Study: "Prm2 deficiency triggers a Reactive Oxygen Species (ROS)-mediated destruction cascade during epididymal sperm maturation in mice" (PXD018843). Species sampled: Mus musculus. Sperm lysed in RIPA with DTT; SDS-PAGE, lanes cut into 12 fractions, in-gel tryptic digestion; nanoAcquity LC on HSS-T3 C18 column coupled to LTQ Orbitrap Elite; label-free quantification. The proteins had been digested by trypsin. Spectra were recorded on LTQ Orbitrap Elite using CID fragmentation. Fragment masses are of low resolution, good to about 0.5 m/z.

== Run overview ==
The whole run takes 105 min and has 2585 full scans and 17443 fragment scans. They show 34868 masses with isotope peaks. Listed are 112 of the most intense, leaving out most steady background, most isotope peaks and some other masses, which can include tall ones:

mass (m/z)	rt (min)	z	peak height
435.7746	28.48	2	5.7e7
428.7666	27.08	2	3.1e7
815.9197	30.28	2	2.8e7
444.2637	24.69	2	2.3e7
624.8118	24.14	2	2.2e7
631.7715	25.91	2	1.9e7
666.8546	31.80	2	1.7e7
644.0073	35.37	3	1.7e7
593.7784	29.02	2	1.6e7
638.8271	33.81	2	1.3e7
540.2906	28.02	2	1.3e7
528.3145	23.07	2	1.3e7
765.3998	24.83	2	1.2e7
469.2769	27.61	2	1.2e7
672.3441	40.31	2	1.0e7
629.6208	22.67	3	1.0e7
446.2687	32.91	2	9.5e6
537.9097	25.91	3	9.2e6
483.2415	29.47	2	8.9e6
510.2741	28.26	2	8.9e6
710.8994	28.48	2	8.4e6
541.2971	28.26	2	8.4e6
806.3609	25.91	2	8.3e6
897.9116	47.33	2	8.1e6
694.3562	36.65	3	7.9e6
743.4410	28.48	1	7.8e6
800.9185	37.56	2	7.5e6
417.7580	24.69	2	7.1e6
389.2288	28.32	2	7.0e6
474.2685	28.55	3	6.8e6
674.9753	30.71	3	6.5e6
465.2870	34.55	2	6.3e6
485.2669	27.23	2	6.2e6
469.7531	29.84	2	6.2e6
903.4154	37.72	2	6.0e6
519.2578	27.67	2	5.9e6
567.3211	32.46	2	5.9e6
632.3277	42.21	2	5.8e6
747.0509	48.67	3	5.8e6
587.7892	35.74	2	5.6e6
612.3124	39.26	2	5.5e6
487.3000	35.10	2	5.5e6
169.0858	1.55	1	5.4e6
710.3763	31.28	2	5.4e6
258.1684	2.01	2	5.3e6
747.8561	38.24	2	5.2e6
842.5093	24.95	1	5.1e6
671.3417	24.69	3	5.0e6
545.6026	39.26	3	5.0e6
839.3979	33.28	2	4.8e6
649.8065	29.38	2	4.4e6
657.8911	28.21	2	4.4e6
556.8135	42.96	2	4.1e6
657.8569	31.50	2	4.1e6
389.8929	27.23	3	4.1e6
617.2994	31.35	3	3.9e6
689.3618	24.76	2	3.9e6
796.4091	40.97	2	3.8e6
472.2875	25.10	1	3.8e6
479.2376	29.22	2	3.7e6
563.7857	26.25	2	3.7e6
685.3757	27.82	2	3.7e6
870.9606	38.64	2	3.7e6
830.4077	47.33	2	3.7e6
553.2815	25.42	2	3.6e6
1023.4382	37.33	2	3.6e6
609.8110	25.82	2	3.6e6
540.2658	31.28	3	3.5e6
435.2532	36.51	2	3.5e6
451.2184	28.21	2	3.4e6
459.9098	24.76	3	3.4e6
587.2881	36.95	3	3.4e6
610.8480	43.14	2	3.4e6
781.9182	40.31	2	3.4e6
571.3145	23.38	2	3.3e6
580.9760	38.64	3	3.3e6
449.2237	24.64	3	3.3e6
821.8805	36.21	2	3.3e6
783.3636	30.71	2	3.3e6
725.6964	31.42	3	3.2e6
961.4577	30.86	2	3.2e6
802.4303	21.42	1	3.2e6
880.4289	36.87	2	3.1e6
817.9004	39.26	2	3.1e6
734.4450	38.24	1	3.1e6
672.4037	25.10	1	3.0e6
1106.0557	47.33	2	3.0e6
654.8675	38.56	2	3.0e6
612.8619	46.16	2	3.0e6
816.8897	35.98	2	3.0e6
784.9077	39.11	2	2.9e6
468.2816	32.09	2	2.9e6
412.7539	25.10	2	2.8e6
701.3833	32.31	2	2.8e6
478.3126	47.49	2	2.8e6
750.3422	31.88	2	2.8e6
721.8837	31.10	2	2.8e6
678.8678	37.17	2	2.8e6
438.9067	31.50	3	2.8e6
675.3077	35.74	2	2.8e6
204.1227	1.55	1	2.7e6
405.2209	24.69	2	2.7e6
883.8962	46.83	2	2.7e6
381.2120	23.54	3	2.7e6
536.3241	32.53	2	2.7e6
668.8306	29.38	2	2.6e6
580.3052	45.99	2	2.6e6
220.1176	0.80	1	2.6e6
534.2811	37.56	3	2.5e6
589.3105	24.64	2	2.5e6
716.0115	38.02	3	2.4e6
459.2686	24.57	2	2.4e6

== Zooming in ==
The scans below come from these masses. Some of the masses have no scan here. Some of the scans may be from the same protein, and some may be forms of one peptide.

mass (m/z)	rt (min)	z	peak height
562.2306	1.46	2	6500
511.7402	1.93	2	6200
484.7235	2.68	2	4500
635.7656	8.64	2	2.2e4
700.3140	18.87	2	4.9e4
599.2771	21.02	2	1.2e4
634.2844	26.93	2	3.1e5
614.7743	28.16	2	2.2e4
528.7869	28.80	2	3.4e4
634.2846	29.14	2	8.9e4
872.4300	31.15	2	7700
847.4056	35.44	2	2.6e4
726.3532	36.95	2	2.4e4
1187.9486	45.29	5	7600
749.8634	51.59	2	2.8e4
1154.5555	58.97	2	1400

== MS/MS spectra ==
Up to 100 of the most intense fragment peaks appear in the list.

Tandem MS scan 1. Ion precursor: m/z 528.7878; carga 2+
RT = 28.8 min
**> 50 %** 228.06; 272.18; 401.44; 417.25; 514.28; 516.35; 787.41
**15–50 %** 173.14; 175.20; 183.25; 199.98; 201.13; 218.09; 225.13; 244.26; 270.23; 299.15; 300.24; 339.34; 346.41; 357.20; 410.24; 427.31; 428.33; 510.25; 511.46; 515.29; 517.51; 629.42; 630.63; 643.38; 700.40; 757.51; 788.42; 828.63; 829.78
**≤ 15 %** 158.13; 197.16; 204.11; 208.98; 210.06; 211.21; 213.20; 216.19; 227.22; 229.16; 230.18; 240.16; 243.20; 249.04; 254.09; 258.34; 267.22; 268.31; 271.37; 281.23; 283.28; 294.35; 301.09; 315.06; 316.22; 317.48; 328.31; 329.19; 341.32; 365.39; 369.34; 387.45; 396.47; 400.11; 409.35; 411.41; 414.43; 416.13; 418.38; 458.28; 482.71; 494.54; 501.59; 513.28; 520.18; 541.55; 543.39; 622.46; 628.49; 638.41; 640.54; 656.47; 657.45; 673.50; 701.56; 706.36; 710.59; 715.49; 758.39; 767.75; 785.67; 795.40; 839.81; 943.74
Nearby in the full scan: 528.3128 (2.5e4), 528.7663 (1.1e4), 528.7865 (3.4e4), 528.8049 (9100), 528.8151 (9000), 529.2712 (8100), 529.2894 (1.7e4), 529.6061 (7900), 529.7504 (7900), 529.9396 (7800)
Annotated peaks:
| m/z | ion |
|---|---|
| 175.20 | y1 |
| 272.18 | y2 |
| 514.28 | y4 |
| 643.38 | y5 |
| 700.40 | y6 |
| 787.41 | y7 |
| 270.23 | b3 |
| 357.20 | b4 |
| 543.39 | b6 |
| 656.47 | b7 |
| 158.13 | y1-NH3 |
| 638.41 | b7-H2O |
| 515.29 | y4 isotope |
| 701.56 | y6 isotope |
| 788.42 | y7 isotope |
Ranking:
1. VGISGEIEPR | almost certain, 99%
Source protein: Actin-related protein T1 (Actrt1, Q9D9J3)

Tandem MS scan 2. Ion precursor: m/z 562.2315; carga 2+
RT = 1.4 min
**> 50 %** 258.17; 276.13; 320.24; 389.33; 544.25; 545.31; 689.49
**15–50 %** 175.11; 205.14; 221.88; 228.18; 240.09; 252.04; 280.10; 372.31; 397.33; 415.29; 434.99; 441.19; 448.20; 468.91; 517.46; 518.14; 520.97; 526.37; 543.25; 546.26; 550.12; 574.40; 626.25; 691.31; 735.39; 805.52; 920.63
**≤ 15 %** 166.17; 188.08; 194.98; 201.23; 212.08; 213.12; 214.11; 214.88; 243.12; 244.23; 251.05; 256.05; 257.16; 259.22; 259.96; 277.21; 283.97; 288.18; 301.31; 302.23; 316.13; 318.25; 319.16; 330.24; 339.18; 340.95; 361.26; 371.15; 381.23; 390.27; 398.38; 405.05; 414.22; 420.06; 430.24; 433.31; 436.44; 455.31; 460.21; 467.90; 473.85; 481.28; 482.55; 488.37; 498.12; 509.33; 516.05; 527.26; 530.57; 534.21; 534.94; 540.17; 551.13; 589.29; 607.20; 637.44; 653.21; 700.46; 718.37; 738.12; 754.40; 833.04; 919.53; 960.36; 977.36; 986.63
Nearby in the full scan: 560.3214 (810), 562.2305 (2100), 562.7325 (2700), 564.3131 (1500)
Annotated peaks:
| m/z | ion |
|---|---|
| 276.13 | y2 |
| 389.33 | y3 |
| 517.46 | y4 |
| 574.40 | y5 |
| 689.49 | y6 |
| 919.53 | y8 |
| 205.14 | b2 |
| 320.24 | b3 |
| 434.99 | b4 |
| 550.12 | b5 |
| 607.20 | b6 |
| 735.39 | b7 |
| 977.36 | b9 |
| 372.31 | y3-NH3 |
| 302.23 | b3-H2O |
| 589.29 | b6-H2O |
| 960.36 | b9-NH3 |
| 390.27 | y3 isotope |
| 551.13 | b5 isotope |
Ranking:
1. M[Oxidation]GDDDGQLEK | almost certain, 99%
Source protein: A-kinase anchor protein 4 (Akap4, Q60662)

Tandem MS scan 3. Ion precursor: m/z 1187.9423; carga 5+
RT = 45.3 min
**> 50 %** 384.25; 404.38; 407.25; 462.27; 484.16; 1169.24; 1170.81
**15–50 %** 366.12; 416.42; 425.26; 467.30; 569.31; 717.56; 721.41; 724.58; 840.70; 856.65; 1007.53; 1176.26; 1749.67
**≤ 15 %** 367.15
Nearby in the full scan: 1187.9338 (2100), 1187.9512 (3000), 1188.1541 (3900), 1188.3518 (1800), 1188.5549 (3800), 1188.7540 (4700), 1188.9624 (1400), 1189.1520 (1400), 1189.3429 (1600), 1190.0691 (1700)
Annotated peaks: none made
Ranking: unassigned

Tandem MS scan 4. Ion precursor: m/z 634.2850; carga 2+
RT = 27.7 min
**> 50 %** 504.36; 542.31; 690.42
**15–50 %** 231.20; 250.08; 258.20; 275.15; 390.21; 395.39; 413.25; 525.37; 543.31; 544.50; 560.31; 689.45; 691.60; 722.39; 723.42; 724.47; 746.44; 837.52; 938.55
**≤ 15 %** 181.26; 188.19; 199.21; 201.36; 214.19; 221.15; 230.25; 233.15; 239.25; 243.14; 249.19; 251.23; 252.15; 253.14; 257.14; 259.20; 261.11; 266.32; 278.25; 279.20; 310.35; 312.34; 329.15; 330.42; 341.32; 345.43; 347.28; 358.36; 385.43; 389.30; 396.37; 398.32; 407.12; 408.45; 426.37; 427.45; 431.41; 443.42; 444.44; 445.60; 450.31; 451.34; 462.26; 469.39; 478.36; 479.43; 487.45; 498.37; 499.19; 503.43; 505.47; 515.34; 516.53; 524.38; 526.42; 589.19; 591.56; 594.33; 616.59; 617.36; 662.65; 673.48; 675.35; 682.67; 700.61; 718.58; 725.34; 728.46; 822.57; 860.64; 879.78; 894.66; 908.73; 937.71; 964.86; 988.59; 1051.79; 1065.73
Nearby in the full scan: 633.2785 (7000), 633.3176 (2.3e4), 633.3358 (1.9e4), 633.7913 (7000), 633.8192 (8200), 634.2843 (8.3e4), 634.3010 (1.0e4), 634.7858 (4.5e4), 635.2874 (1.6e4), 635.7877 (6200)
Annotated peaks:
| m/z | ion |
|---|---|
| 275.15 | y2 |
| 390.21 | y3 |
| 504.36 | y4 |
| 690.42 | y5 |
| 837.52 | y6 |
| 938.55 | y7 |
| 330.42 | b3 |
| 431.41 | b4 |
| 258.20 | y2-NH3 |
| 673.48 | y5-NH3 |
| 199.21 | b2-H2O |
| 312.34 | b3-H2O |
| 413.25 | b4-H2O |
| 560.31 | b5-H2O |
| 746.44 | b6-H2O |
| 505.47 | y4 isotope |
| 691.60 | y5 isotope |
Ranking:
1. ESLTM[Oxidation]WNN[Deamidated]QK | more likely than not, 65%
2. ESLTM[Oxidation]WN[Deamidated]NQK | less likely, 30%
Too few site-determining ions to place the modification firmly.
Source protein: A-kinase anchor protein 4 (Akap4, Q60662)

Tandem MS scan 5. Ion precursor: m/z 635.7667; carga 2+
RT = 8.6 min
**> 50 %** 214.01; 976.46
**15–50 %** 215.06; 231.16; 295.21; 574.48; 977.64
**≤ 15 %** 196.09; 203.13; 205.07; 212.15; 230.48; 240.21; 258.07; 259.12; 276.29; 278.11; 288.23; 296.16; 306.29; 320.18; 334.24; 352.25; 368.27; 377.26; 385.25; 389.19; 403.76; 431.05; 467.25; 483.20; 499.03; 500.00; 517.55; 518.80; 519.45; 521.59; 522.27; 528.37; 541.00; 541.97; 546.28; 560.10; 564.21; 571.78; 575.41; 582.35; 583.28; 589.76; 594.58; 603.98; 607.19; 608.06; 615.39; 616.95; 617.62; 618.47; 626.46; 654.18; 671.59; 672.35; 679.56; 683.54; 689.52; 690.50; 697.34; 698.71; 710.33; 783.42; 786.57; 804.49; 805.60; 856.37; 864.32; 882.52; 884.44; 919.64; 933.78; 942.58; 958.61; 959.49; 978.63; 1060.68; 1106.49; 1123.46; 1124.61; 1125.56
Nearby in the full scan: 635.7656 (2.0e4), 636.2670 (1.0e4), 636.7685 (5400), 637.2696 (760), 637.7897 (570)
Against scan 2, the neutral mass is about 147.07 Da heavier. Shared peaks include that scan's y2, y3, y5, y6 and y8. Shifted by that mass: scan 2's b2 to 352.25 (b3 here), b3 to 467.25 (b4 here), b4 to 582.35 (b5 here), b5 to 697.34 (b6 here), b7 to 882.52 (b8 here).
Annotated peaks:
| m/z | ion |
|---|---|
| 276.29 | y2 |
| 389.19 | y3 |
| 574.48 | y5 |
| 689.52 | y6 |
| 804.49 | y7 |
| 919.64 | y8 |
| 976.46 | y9 |
| 295.21 | b2 |
| 352.25 | b3 |
| 467.25 | b4 |
| 582.35 | b5 |
| 697.34 | b6 |
| 882.52 | b8 |
| 1124.61 | b10 |
| 958.61 | y9-H2O |
| 575.41 | y5 isotope |
| 583.28 | b5 isotope |
| 690.50 | y6 isotope |
| 805.60 | y7 isotope |
| 977.64 | y9 isotope |
| 1125.56 | b10 isotope |
Ranking:
1. FM[Oxidation]GDDDGQLEK | almost certain, 99%
Source protein: A-kinase anchor protein 4 (Akap4, Q60662)

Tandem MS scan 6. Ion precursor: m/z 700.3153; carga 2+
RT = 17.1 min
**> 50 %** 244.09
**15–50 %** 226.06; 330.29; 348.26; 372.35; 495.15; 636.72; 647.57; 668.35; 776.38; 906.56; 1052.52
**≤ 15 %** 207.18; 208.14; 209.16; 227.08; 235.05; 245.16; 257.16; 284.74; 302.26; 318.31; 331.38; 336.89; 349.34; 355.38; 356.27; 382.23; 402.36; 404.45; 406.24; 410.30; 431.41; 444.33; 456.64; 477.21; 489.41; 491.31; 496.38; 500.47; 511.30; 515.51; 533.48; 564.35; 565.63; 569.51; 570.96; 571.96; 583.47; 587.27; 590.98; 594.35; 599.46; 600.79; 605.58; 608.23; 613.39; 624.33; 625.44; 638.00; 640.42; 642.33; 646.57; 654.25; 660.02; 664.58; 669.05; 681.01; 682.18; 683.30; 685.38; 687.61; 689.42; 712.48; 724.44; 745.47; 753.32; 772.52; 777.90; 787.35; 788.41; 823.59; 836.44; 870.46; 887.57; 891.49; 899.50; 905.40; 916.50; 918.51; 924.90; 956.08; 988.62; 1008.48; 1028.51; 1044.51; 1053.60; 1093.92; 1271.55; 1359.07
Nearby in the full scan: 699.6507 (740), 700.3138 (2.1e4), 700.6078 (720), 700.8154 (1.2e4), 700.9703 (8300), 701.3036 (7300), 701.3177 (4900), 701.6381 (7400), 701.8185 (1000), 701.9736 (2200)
Annotated peaks:
| m/z | ion |
|---|---|
| 244.09 | y2 |
| 372.35 | y3 |
| 500.47 | y4 |
| 647.57 | y5 |
| 776.38 | y6 |
| 905.40 | y7 |
| 1052.52 | y8 |
| 348.26 | b3 |
| 495.15 | b4 |
| 624.33 | b5 |
| 753.32 | b6 |
| 1028.51 | b8 |
| 226.06 | y2-H2O |
| 887.57 | y7-H2O |
| 330.29 | b3-H2O |
| 477.21 | b4-H2O |
| 1053.60 | y8 isotope |
Ranking:
1. [Acetyl]-ASFM[Oxidation]EEM[Oxidation]QKPK | almost certain, 99%
Source protein: a variant or close relative of Immunoglobulin-binding protein 1b (Igbp1b, Q9QZ29)

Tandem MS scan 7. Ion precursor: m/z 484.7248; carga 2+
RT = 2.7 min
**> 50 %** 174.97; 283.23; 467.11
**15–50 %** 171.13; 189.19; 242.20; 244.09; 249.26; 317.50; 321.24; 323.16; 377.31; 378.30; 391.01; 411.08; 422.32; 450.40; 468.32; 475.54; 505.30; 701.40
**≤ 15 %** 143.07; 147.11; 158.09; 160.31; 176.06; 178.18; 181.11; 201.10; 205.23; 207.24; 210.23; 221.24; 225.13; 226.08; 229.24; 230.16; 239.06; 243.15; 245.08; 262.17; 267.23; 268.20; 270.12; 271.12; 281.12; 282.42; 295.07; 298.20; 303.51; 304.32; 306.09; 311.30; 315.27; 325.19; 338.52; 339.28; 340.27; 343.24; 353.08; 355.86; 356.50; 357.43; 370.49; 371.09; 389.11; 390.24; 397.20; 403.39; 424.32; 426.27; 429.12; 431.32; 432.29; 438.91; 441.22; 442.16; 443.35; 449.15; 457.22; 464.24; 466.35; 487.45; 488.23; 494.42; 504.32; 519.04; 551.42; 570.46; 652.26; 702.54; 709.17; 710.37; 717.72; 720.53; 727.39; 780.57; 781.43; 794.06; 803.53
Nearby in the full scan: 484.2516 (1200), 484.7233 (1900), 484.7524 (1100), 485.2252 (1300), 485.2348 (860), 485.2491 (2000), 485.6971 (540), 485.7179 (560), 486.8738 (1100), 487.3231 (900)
Annotated peaks:
| m/z | ion |
|---|---|
| 174.97 | y1 |
| 262.17 | y2 |
| 377.31 | y3 |
| 505.30 | y4 |
| 652.26 | y5 |
| 780.57 | y7 |
| 189.19 | b2 |
| 464.24 | b5 |
| 171.13 | b2-H2O |
| 242.20 | b3-H2O |
Ranking:
1. STAGFQDSR | almost certain, 99%
Source protein: A-kinase anchor protein 3 (Akap3, O88987)

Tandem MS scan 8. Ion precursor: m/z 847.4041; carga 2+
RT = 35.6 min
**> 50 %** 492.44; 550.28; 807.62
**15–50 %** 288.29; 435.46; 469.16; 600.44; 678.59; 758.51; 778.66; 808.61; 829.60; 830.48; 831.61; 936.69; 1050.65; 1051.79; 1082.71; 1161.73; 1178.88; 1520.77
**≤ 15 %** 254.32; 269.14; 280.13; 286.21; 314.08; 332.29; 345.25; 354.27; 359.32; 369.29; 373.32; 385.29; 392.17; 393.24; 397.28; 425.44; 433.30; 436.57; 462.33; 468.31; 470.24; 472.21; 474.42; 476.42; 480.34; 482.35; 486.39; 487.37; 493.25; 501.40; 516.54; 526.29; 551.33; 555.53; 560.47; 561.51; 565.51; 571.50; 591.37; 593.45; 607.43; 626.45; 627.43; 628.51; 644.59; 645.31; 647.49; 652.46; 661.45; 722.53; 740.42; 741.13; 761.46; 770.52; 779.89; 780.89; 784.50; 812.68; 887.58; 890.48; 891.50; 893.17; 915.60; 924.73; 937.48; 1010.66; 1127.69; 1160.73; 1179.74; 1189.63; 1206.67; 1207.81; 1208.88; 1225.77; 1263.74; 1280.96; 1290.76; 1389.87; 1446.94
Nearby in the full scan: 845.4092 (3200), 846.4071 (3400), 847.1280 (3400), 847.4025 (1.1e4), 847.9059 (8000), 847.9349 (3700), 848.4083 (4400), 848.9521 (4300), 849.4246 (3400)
Annotated peaks:
| m/z | ion |
|---|---|
| 288.29 | y2 |
| 435.46 | y3 |
| 550.28 | y4 |
| 678.59 | y5 |
| 807.62 | y6 |
| 936.69 | y7 |
| 469.16 | y7++ |
| 1050.65 | y8 |
| 1178.88 | y9 |
| 286.21 | b3 |
| 516.54 | b5 |
| 644.59 | b6 |
| 758.51 | b7 |
| 887.58 | b8 |
| 661.45 | y5-NH3 |
| 1160.73 | y9-H2O |
| 1161.73 | y9-NH3 |
| 1290.76 | y10-NH3 |
| 369.29 | b4-H2O |
| 626.45 | b6-H2O |
| 627.43 | b6-NH3 |
| 740.42 | b7-H2O |
| 1127.69 | b10-NH3 |
| 1389.87 | b12-NH3 |
| 359.32 | a4 |
| 436.57 | y3 isotope |
| 551.33 | y4 isotope |
| 808.61 | y6 isotope |
| 1051.79 | y8 isotope |
| 1179.74 | y9 isotope |
Ranking:
1. AITTEQNEEQDFIR | almost certain, 99%
Source protein: Testis-expressed protein 44 (Tex44, Q9DA60)

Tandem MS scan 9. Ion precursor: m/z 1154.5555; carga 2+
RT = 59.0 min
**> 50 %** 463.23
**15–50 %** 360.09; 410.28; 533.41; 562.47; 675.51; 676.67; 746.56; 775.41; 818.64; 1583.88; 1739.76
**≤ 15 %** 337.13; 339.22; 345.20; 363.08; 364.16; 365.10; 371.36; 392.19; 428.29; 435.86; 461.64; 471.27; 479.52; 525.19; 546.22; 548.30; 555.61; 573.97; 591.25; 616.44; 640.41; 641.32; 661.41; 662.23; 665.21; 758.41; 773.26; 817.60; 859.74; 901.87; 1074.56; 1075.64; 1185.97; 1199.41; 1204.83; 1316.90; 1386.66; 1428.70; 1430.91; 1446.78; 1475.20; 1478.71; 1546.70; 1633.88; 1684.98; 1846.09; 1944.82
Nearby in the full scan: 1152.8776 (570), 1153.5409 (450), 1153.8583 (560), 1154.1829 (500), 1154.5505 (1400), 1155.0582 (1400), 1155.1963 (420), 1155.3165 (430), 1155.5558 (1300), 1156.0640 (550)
Annotated peaks:
| m/z | ion |
|---|---|
| 463.23 | y5 |
| 562.47 | y6 |
| 675.51 | y7 |
| 746.56 | y8 |
| 817.60 | y9 |
| 1074.56 | y11 |
| 1316.90 | y13 |
| 365.10 | b3 |
| 1633.88 | b16 |
| 1846.09 | b18 |
| 1428.70 | y14-NH3 |
| 591.25 | b6-NH3 |
| 661.41 | b7-H2O |
| 775.41 | b8-NH3 |
| 337.13 | a3 |
| 662.23 | b7-H2O isotope |
| 1075.64 | y11 isotope |
Ranking:
1. YSNN[Deamidated]GAALAELEEQAALVGSGSR | more likely than not, 75%
2. YSN[Deamidated]NGAALAELEEQAALVGSGSR | less likely, 10%
Too few site-determining ions to place the modification firmly.
Source protein: A-kinase anchor protein 4 (Akap4, Q60662)

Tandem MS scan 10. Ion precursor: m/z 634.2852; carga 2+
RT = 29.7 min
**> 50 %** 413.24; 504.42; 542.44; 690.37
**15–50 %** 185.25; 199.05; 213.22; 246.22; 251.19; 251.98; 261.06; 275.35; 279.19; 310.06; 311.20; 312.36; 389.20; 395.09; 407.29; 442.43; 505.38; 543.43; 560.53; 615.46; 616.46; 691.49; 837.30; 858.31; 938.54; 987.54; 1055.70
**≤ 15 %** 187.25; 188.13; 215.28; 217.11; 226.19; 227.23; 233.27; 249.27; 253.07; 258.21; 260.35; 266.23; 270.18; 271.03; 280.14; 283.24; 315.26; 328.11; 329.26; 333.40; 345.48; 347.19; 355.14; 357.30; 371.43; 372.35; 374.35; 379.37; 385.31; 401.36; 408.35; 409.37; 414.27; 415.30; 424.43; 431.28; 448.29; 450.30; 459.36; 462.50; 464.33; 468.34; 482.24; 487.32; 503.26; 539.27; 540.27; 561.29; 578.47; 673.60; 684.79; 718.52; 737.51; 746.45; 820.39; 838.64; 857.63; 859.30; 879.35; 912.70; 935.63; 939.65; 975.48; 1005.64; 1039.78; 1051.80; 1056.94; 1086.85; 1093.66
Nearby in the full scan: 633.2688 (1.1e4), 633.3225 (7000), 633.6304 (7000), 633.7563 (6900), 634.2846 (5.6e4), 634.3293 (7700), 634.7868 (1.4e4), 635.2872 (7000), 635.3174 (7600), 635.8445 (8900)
Annotated peaks:
| m/z | ion |
|---|---|
| 275.35 | y2 |
| 389.20 | y3 |
| 504.42 | y4 |
| 690.37 | y5 |
| 837.30 | y6 |
| 938.54 | y7 |
| 217.11 | b2 |
| 431.28 | b4 |
| 578.47 | b5 |
| 879.35 | b7 |
| 258.21 | y2-NH3 |
| 487.32 | y4-NH3 |
| 820.39 | y6-NH3 |
| 199.05 | b2-H2O |
| 312.36 | b3-H2O |
| 413.24 | b4-H2O |
| 746.45 | b6-H2O |
| 975.48 | b8-H2O |
| 414.27 | b4-H2O isotope |
| 505.38 | y4 isotope |
| 691.49 | y5 isotope |
| 939.65 | y7 isotope |
Ranking:
1. ESLTM[Oxidation]WN[Deamidated]NQK | almost certain, 98%
Source protein: A-kinase anchor protein 4 (Akap4, Q60662)

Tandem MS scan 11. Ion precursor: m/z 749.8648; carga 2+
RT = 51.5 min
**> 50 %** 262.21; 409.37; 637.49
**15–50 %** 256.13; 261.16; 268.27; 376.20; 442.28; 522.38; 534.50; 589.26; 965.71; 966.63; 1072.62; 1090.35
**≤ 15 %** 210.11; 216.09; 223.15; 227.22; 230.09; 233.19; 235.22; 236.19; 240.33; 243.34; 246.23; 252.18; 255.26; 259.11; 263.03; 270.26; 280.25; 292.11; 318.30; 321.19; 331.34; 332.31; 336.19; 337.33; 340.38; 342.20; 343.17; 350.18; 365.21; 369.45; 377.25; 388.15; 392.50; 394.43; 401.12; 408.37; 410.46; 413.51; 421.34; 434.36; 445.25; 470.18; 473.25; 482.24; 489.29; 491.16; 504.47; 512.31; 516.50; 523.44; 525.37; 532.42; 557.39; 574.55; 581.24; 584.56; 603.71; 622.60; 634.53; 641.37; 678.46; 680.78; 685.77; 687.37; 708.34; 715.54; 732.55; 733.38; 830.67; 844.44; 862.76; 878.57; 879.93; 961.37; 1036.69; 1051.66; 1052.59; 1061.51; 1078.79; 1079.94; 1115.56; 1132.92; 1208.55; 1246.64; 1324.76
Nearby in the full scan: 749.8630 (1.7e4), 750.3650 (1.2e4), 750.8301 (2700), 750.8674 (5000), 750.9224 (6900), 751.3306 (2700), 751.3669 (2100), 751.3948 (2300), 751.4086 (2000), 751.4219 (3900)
Annotated peaks:
| m/z | ion |
|---|---|
| 262.21 | y2 |
| 409.37 | y3 |
| 522.38 | y4 |
| 637.49 | y5 |
| 878.57 | y7 |
| 965.71 | y8 |
| 1078.79 | y9 |
| 421.34 | b4 |
| 534.50 | b5 |
| 1324.76 | b12 |
| 504.47 | y4-H2O |
| 256.13 | b3-H2O |
| 844.44 | b8-H2O |
| 1072.62 | b10-H2O |
| 246.23 | a3 |
| 732.55 | y6-H2O or b7-NH3 |
| 410.46 | y3 isotope |
| 523.44 | y4 isotope |
| 966.63 | y8 isotope |
| 1079.94 | y9 isotope |
Ranking:
1. ASDM[Oxidation]LSQLDLFSR | almost certain, 99%
Source protein: Immunoglobulin-binding protein 1b (Igbp1b, Q9QZ29)

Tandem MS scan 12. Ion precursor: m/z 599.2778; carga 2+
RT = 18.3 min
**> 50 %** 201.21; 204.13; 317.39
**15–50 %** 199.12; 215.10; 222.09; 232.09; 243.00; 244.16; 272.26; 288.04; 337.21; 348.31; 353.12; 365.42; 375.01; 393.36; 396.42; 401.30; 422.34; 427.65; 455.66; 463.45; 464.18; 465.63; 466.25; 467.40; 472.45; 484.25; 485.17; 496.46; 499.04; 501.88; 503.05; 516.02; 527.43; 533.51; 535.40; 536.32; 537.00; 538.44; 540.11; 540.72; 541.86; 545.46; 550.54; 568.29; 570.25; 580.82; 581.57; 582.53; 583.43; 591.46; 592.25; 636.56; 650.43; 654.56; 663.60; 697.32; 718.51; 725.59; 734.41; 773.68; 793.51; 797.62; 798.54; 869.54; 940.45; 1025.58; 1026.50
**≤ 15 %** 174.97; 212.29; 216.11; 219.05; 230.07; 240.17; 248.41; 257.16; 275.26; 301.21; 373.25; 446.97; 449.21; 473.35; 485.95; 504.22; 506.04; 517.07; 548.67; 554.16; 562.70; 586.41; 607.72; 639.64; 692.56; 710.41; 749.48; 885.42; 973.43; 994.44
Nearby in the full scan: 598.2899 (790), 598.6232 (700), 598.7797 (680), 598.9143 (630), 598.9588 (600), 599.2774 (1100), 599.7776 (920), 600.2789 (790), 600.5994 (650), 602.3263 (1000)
Annotated peaks:
| m/z | ion |
|---|---|
| 204.13 | y2 |
| 317.39 | y3 |
| 464.18 | y4 |
| 535.40 | y5 |
| 650.43 | y6 |
| 797.62 | y7 |
| 1025.58 | y9 |
| 288.04 | b3 |
| 401.30 | b4 |
| 734.41 | b7 |
| 994.44 | b9 |
| 373.25 | a4 |
Ranking:
1. ATDIM[Oxidation]DAM[Oxidation]LGK | almost certain, 99%
Source protein: A-kinase anchor protein 3 (Akap3, O88987)

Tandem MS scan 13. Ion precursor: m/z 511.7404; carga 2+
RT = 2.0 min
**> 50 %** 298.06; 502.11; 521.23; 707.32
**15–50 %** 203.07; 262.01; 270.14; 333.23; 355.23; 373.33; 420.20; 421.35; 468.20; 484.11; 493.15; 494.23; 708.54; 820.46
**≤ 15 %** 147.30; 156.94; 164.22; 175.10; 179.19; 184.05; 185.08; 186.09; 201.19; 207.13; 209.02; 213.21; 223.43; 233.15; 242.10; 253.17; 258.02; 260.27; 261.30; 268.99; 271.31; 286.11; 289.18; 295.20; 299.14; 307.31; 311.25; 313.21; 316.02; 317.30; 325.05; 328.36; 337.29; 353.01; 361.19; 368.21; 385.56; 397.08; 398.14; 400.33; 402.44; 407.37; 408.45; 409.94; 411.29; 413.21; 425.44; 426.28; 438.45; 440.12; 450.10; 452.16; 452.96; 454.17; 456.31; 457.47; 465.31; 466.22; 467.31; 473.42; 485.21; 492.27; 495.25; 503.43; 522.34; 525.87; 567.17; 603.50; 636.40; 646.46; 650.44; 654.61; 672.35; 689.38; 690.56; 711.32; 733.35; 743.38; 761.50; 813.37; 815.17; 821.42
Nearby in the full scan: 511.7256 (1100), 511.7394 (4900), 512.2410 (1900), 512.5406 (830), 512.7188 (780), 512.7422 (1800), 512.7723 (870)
Annotated peaks:
| m/z | ion |
|---|---|
| 262.01 | y2 |
| 333.23 | y3 |
| 420.20 | y4 |
| 521.23 | y5 |
| 650.44 | y6 |
| 707.32 | y7 |
| 820.46 | y8 |
| 203.07 | b2 |
| 502.11 | b5 |
| 689.38 | y7-H2O |
| 185.08 | b2-H2O |
| 298.06 | b3-H2O |
| 355.23 | b4-H2O |
| 484.11 | b5-H2O |
| 672.35 | b7-H2O |
| 743.38 | b8-H2O |
| 175.10 | y1 or a2 |
| 485.21 | b5-H2O isotope |
| 522.34 | y5 isotope |
| 821.42 | y8 isotope |
Ranking:
1. DSLGETSASR | almost certain, 99%
Source protein: Immunoglobulin-binding protein 1b (Igbp1b, Q9QZ29)

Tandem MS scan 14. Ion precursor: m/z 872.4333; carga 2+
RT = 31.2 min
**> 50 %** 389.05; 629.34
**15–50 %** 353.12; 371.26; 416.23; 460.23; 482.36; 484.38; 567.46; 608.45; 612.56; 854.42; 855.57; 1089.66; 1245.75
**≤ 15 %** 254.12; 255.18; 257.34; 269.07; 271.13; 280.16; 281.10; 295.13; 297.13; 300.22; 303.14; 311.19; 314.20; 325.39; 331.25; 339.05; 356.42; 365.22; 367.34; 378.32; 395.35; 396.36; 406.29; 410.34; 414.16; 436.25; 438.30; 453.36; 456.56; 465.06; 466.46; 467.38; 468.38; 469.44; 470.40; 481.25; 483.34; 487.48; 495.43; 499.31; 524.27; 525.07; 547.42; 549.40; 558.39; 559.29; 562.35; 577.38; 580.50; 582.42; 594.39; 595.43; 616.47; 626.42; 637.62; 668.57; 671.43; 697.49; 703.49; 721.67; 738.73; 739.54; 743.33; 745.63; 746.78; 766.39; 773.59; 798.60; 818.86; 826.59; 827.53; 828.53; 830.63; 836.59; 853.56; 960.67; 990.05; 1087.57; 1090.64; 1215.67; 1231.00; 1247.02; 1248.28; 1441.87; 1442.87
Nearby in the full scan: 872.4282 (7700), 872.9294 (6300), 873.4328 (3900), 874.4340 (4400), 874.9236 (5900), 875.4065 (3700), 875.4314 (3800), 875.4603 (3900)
Annotated peaks:
| m/z | ion |
|---|---|
| 416.23 | y3 |
| 487.48 | y4 |
| 616.47 | y5 |
| 745.63 | y6 |
| 960.67 | y8 |
| 1089.66 | y9 |
| 1245.75 | y11 |
| 1441.87 | y13 |
| 721.67 | y13++ |
| 499.31 | b5 |
| 482.36 | b5-NH3 |
| 853.56 | b9-H2O |
| 854.42 | b9-NH3 |
| 303.14 | b3 or y2 |
| 483.34 | b5-NH3 isotope |
| 1090.64 | y9 isotope |
| 1442.87 | y13 isotope |
Ranking:
1. NSTPVGVESQEEALQR | almost certain, 99%
Source protein: Proline-rich protein 30 (Prr30, Q9D9B7)

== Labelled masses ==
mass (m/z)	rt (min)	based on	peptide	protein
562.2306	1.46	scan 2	M[Oxidation]GDDDGQLEK	Akap4
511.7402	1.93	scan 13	DSLGETSASR	Igbp1b
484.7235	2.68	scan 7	STAGFQDSR	Akap3
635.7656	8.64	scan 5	FM[Oxidation]GDDDGQLEK	Akap4
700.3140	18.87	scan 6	[Acetyl]-ASFM[Oxidation]EEM[Oxidation]QKPK	a variant or close relative of Igbp1b
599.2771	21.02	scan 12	ATDIM[Oxidation]DAM[Oxidation]LGK	Akap3
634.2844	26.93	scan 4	ESLTM[Oxidation]WNN[Deamidated]QK (site uncertain)	Akap4
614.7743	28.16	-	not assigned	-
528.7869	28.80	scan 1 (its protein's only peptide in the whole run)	VGISGEIEPR	Actrt1 (rests on one peptide)
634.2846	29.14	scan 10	ESLTM[Oxidation]WN[Deamidated]NQK	Akap4
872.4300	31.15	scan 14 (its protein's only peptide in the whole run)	NSTPVGVESQEEALQR	Prr30 (rests on one peptide)
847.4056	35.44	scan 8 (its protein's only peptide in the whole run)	AITTEQNEEQDFIR	Tex44 (rests on one peptide)
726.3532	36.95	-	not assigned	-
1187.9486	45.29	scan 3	not assigned	-
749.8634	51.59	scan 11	ASDM[Oxidation]LSQLDLFSR	Igbp1b
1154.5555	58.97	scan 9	YSNN[Deamidated]GAALAELEEQAALVGSGSR (site uncertain)	Akap4

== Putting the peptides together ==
- Scans 2, 4, 5, 9 and 10: 4 peptides of A-kinase anchor protein 4 (Akap4, Q60662). These scans cover residues 503-512, 713-735 and 788-798 of its 849 residues.
- Scans 6, 11 and 13: 3 peptides of Immunoglobulin-binding protein 1b (Igbp1b, Q9QZ29) or of its close relatives.
- Scans 7 and 12: 2 peptides of A-kinase anchor protein 3 (Akap3, O88987). These scans cover residues 52-60 and 372-382 of its 864 residues.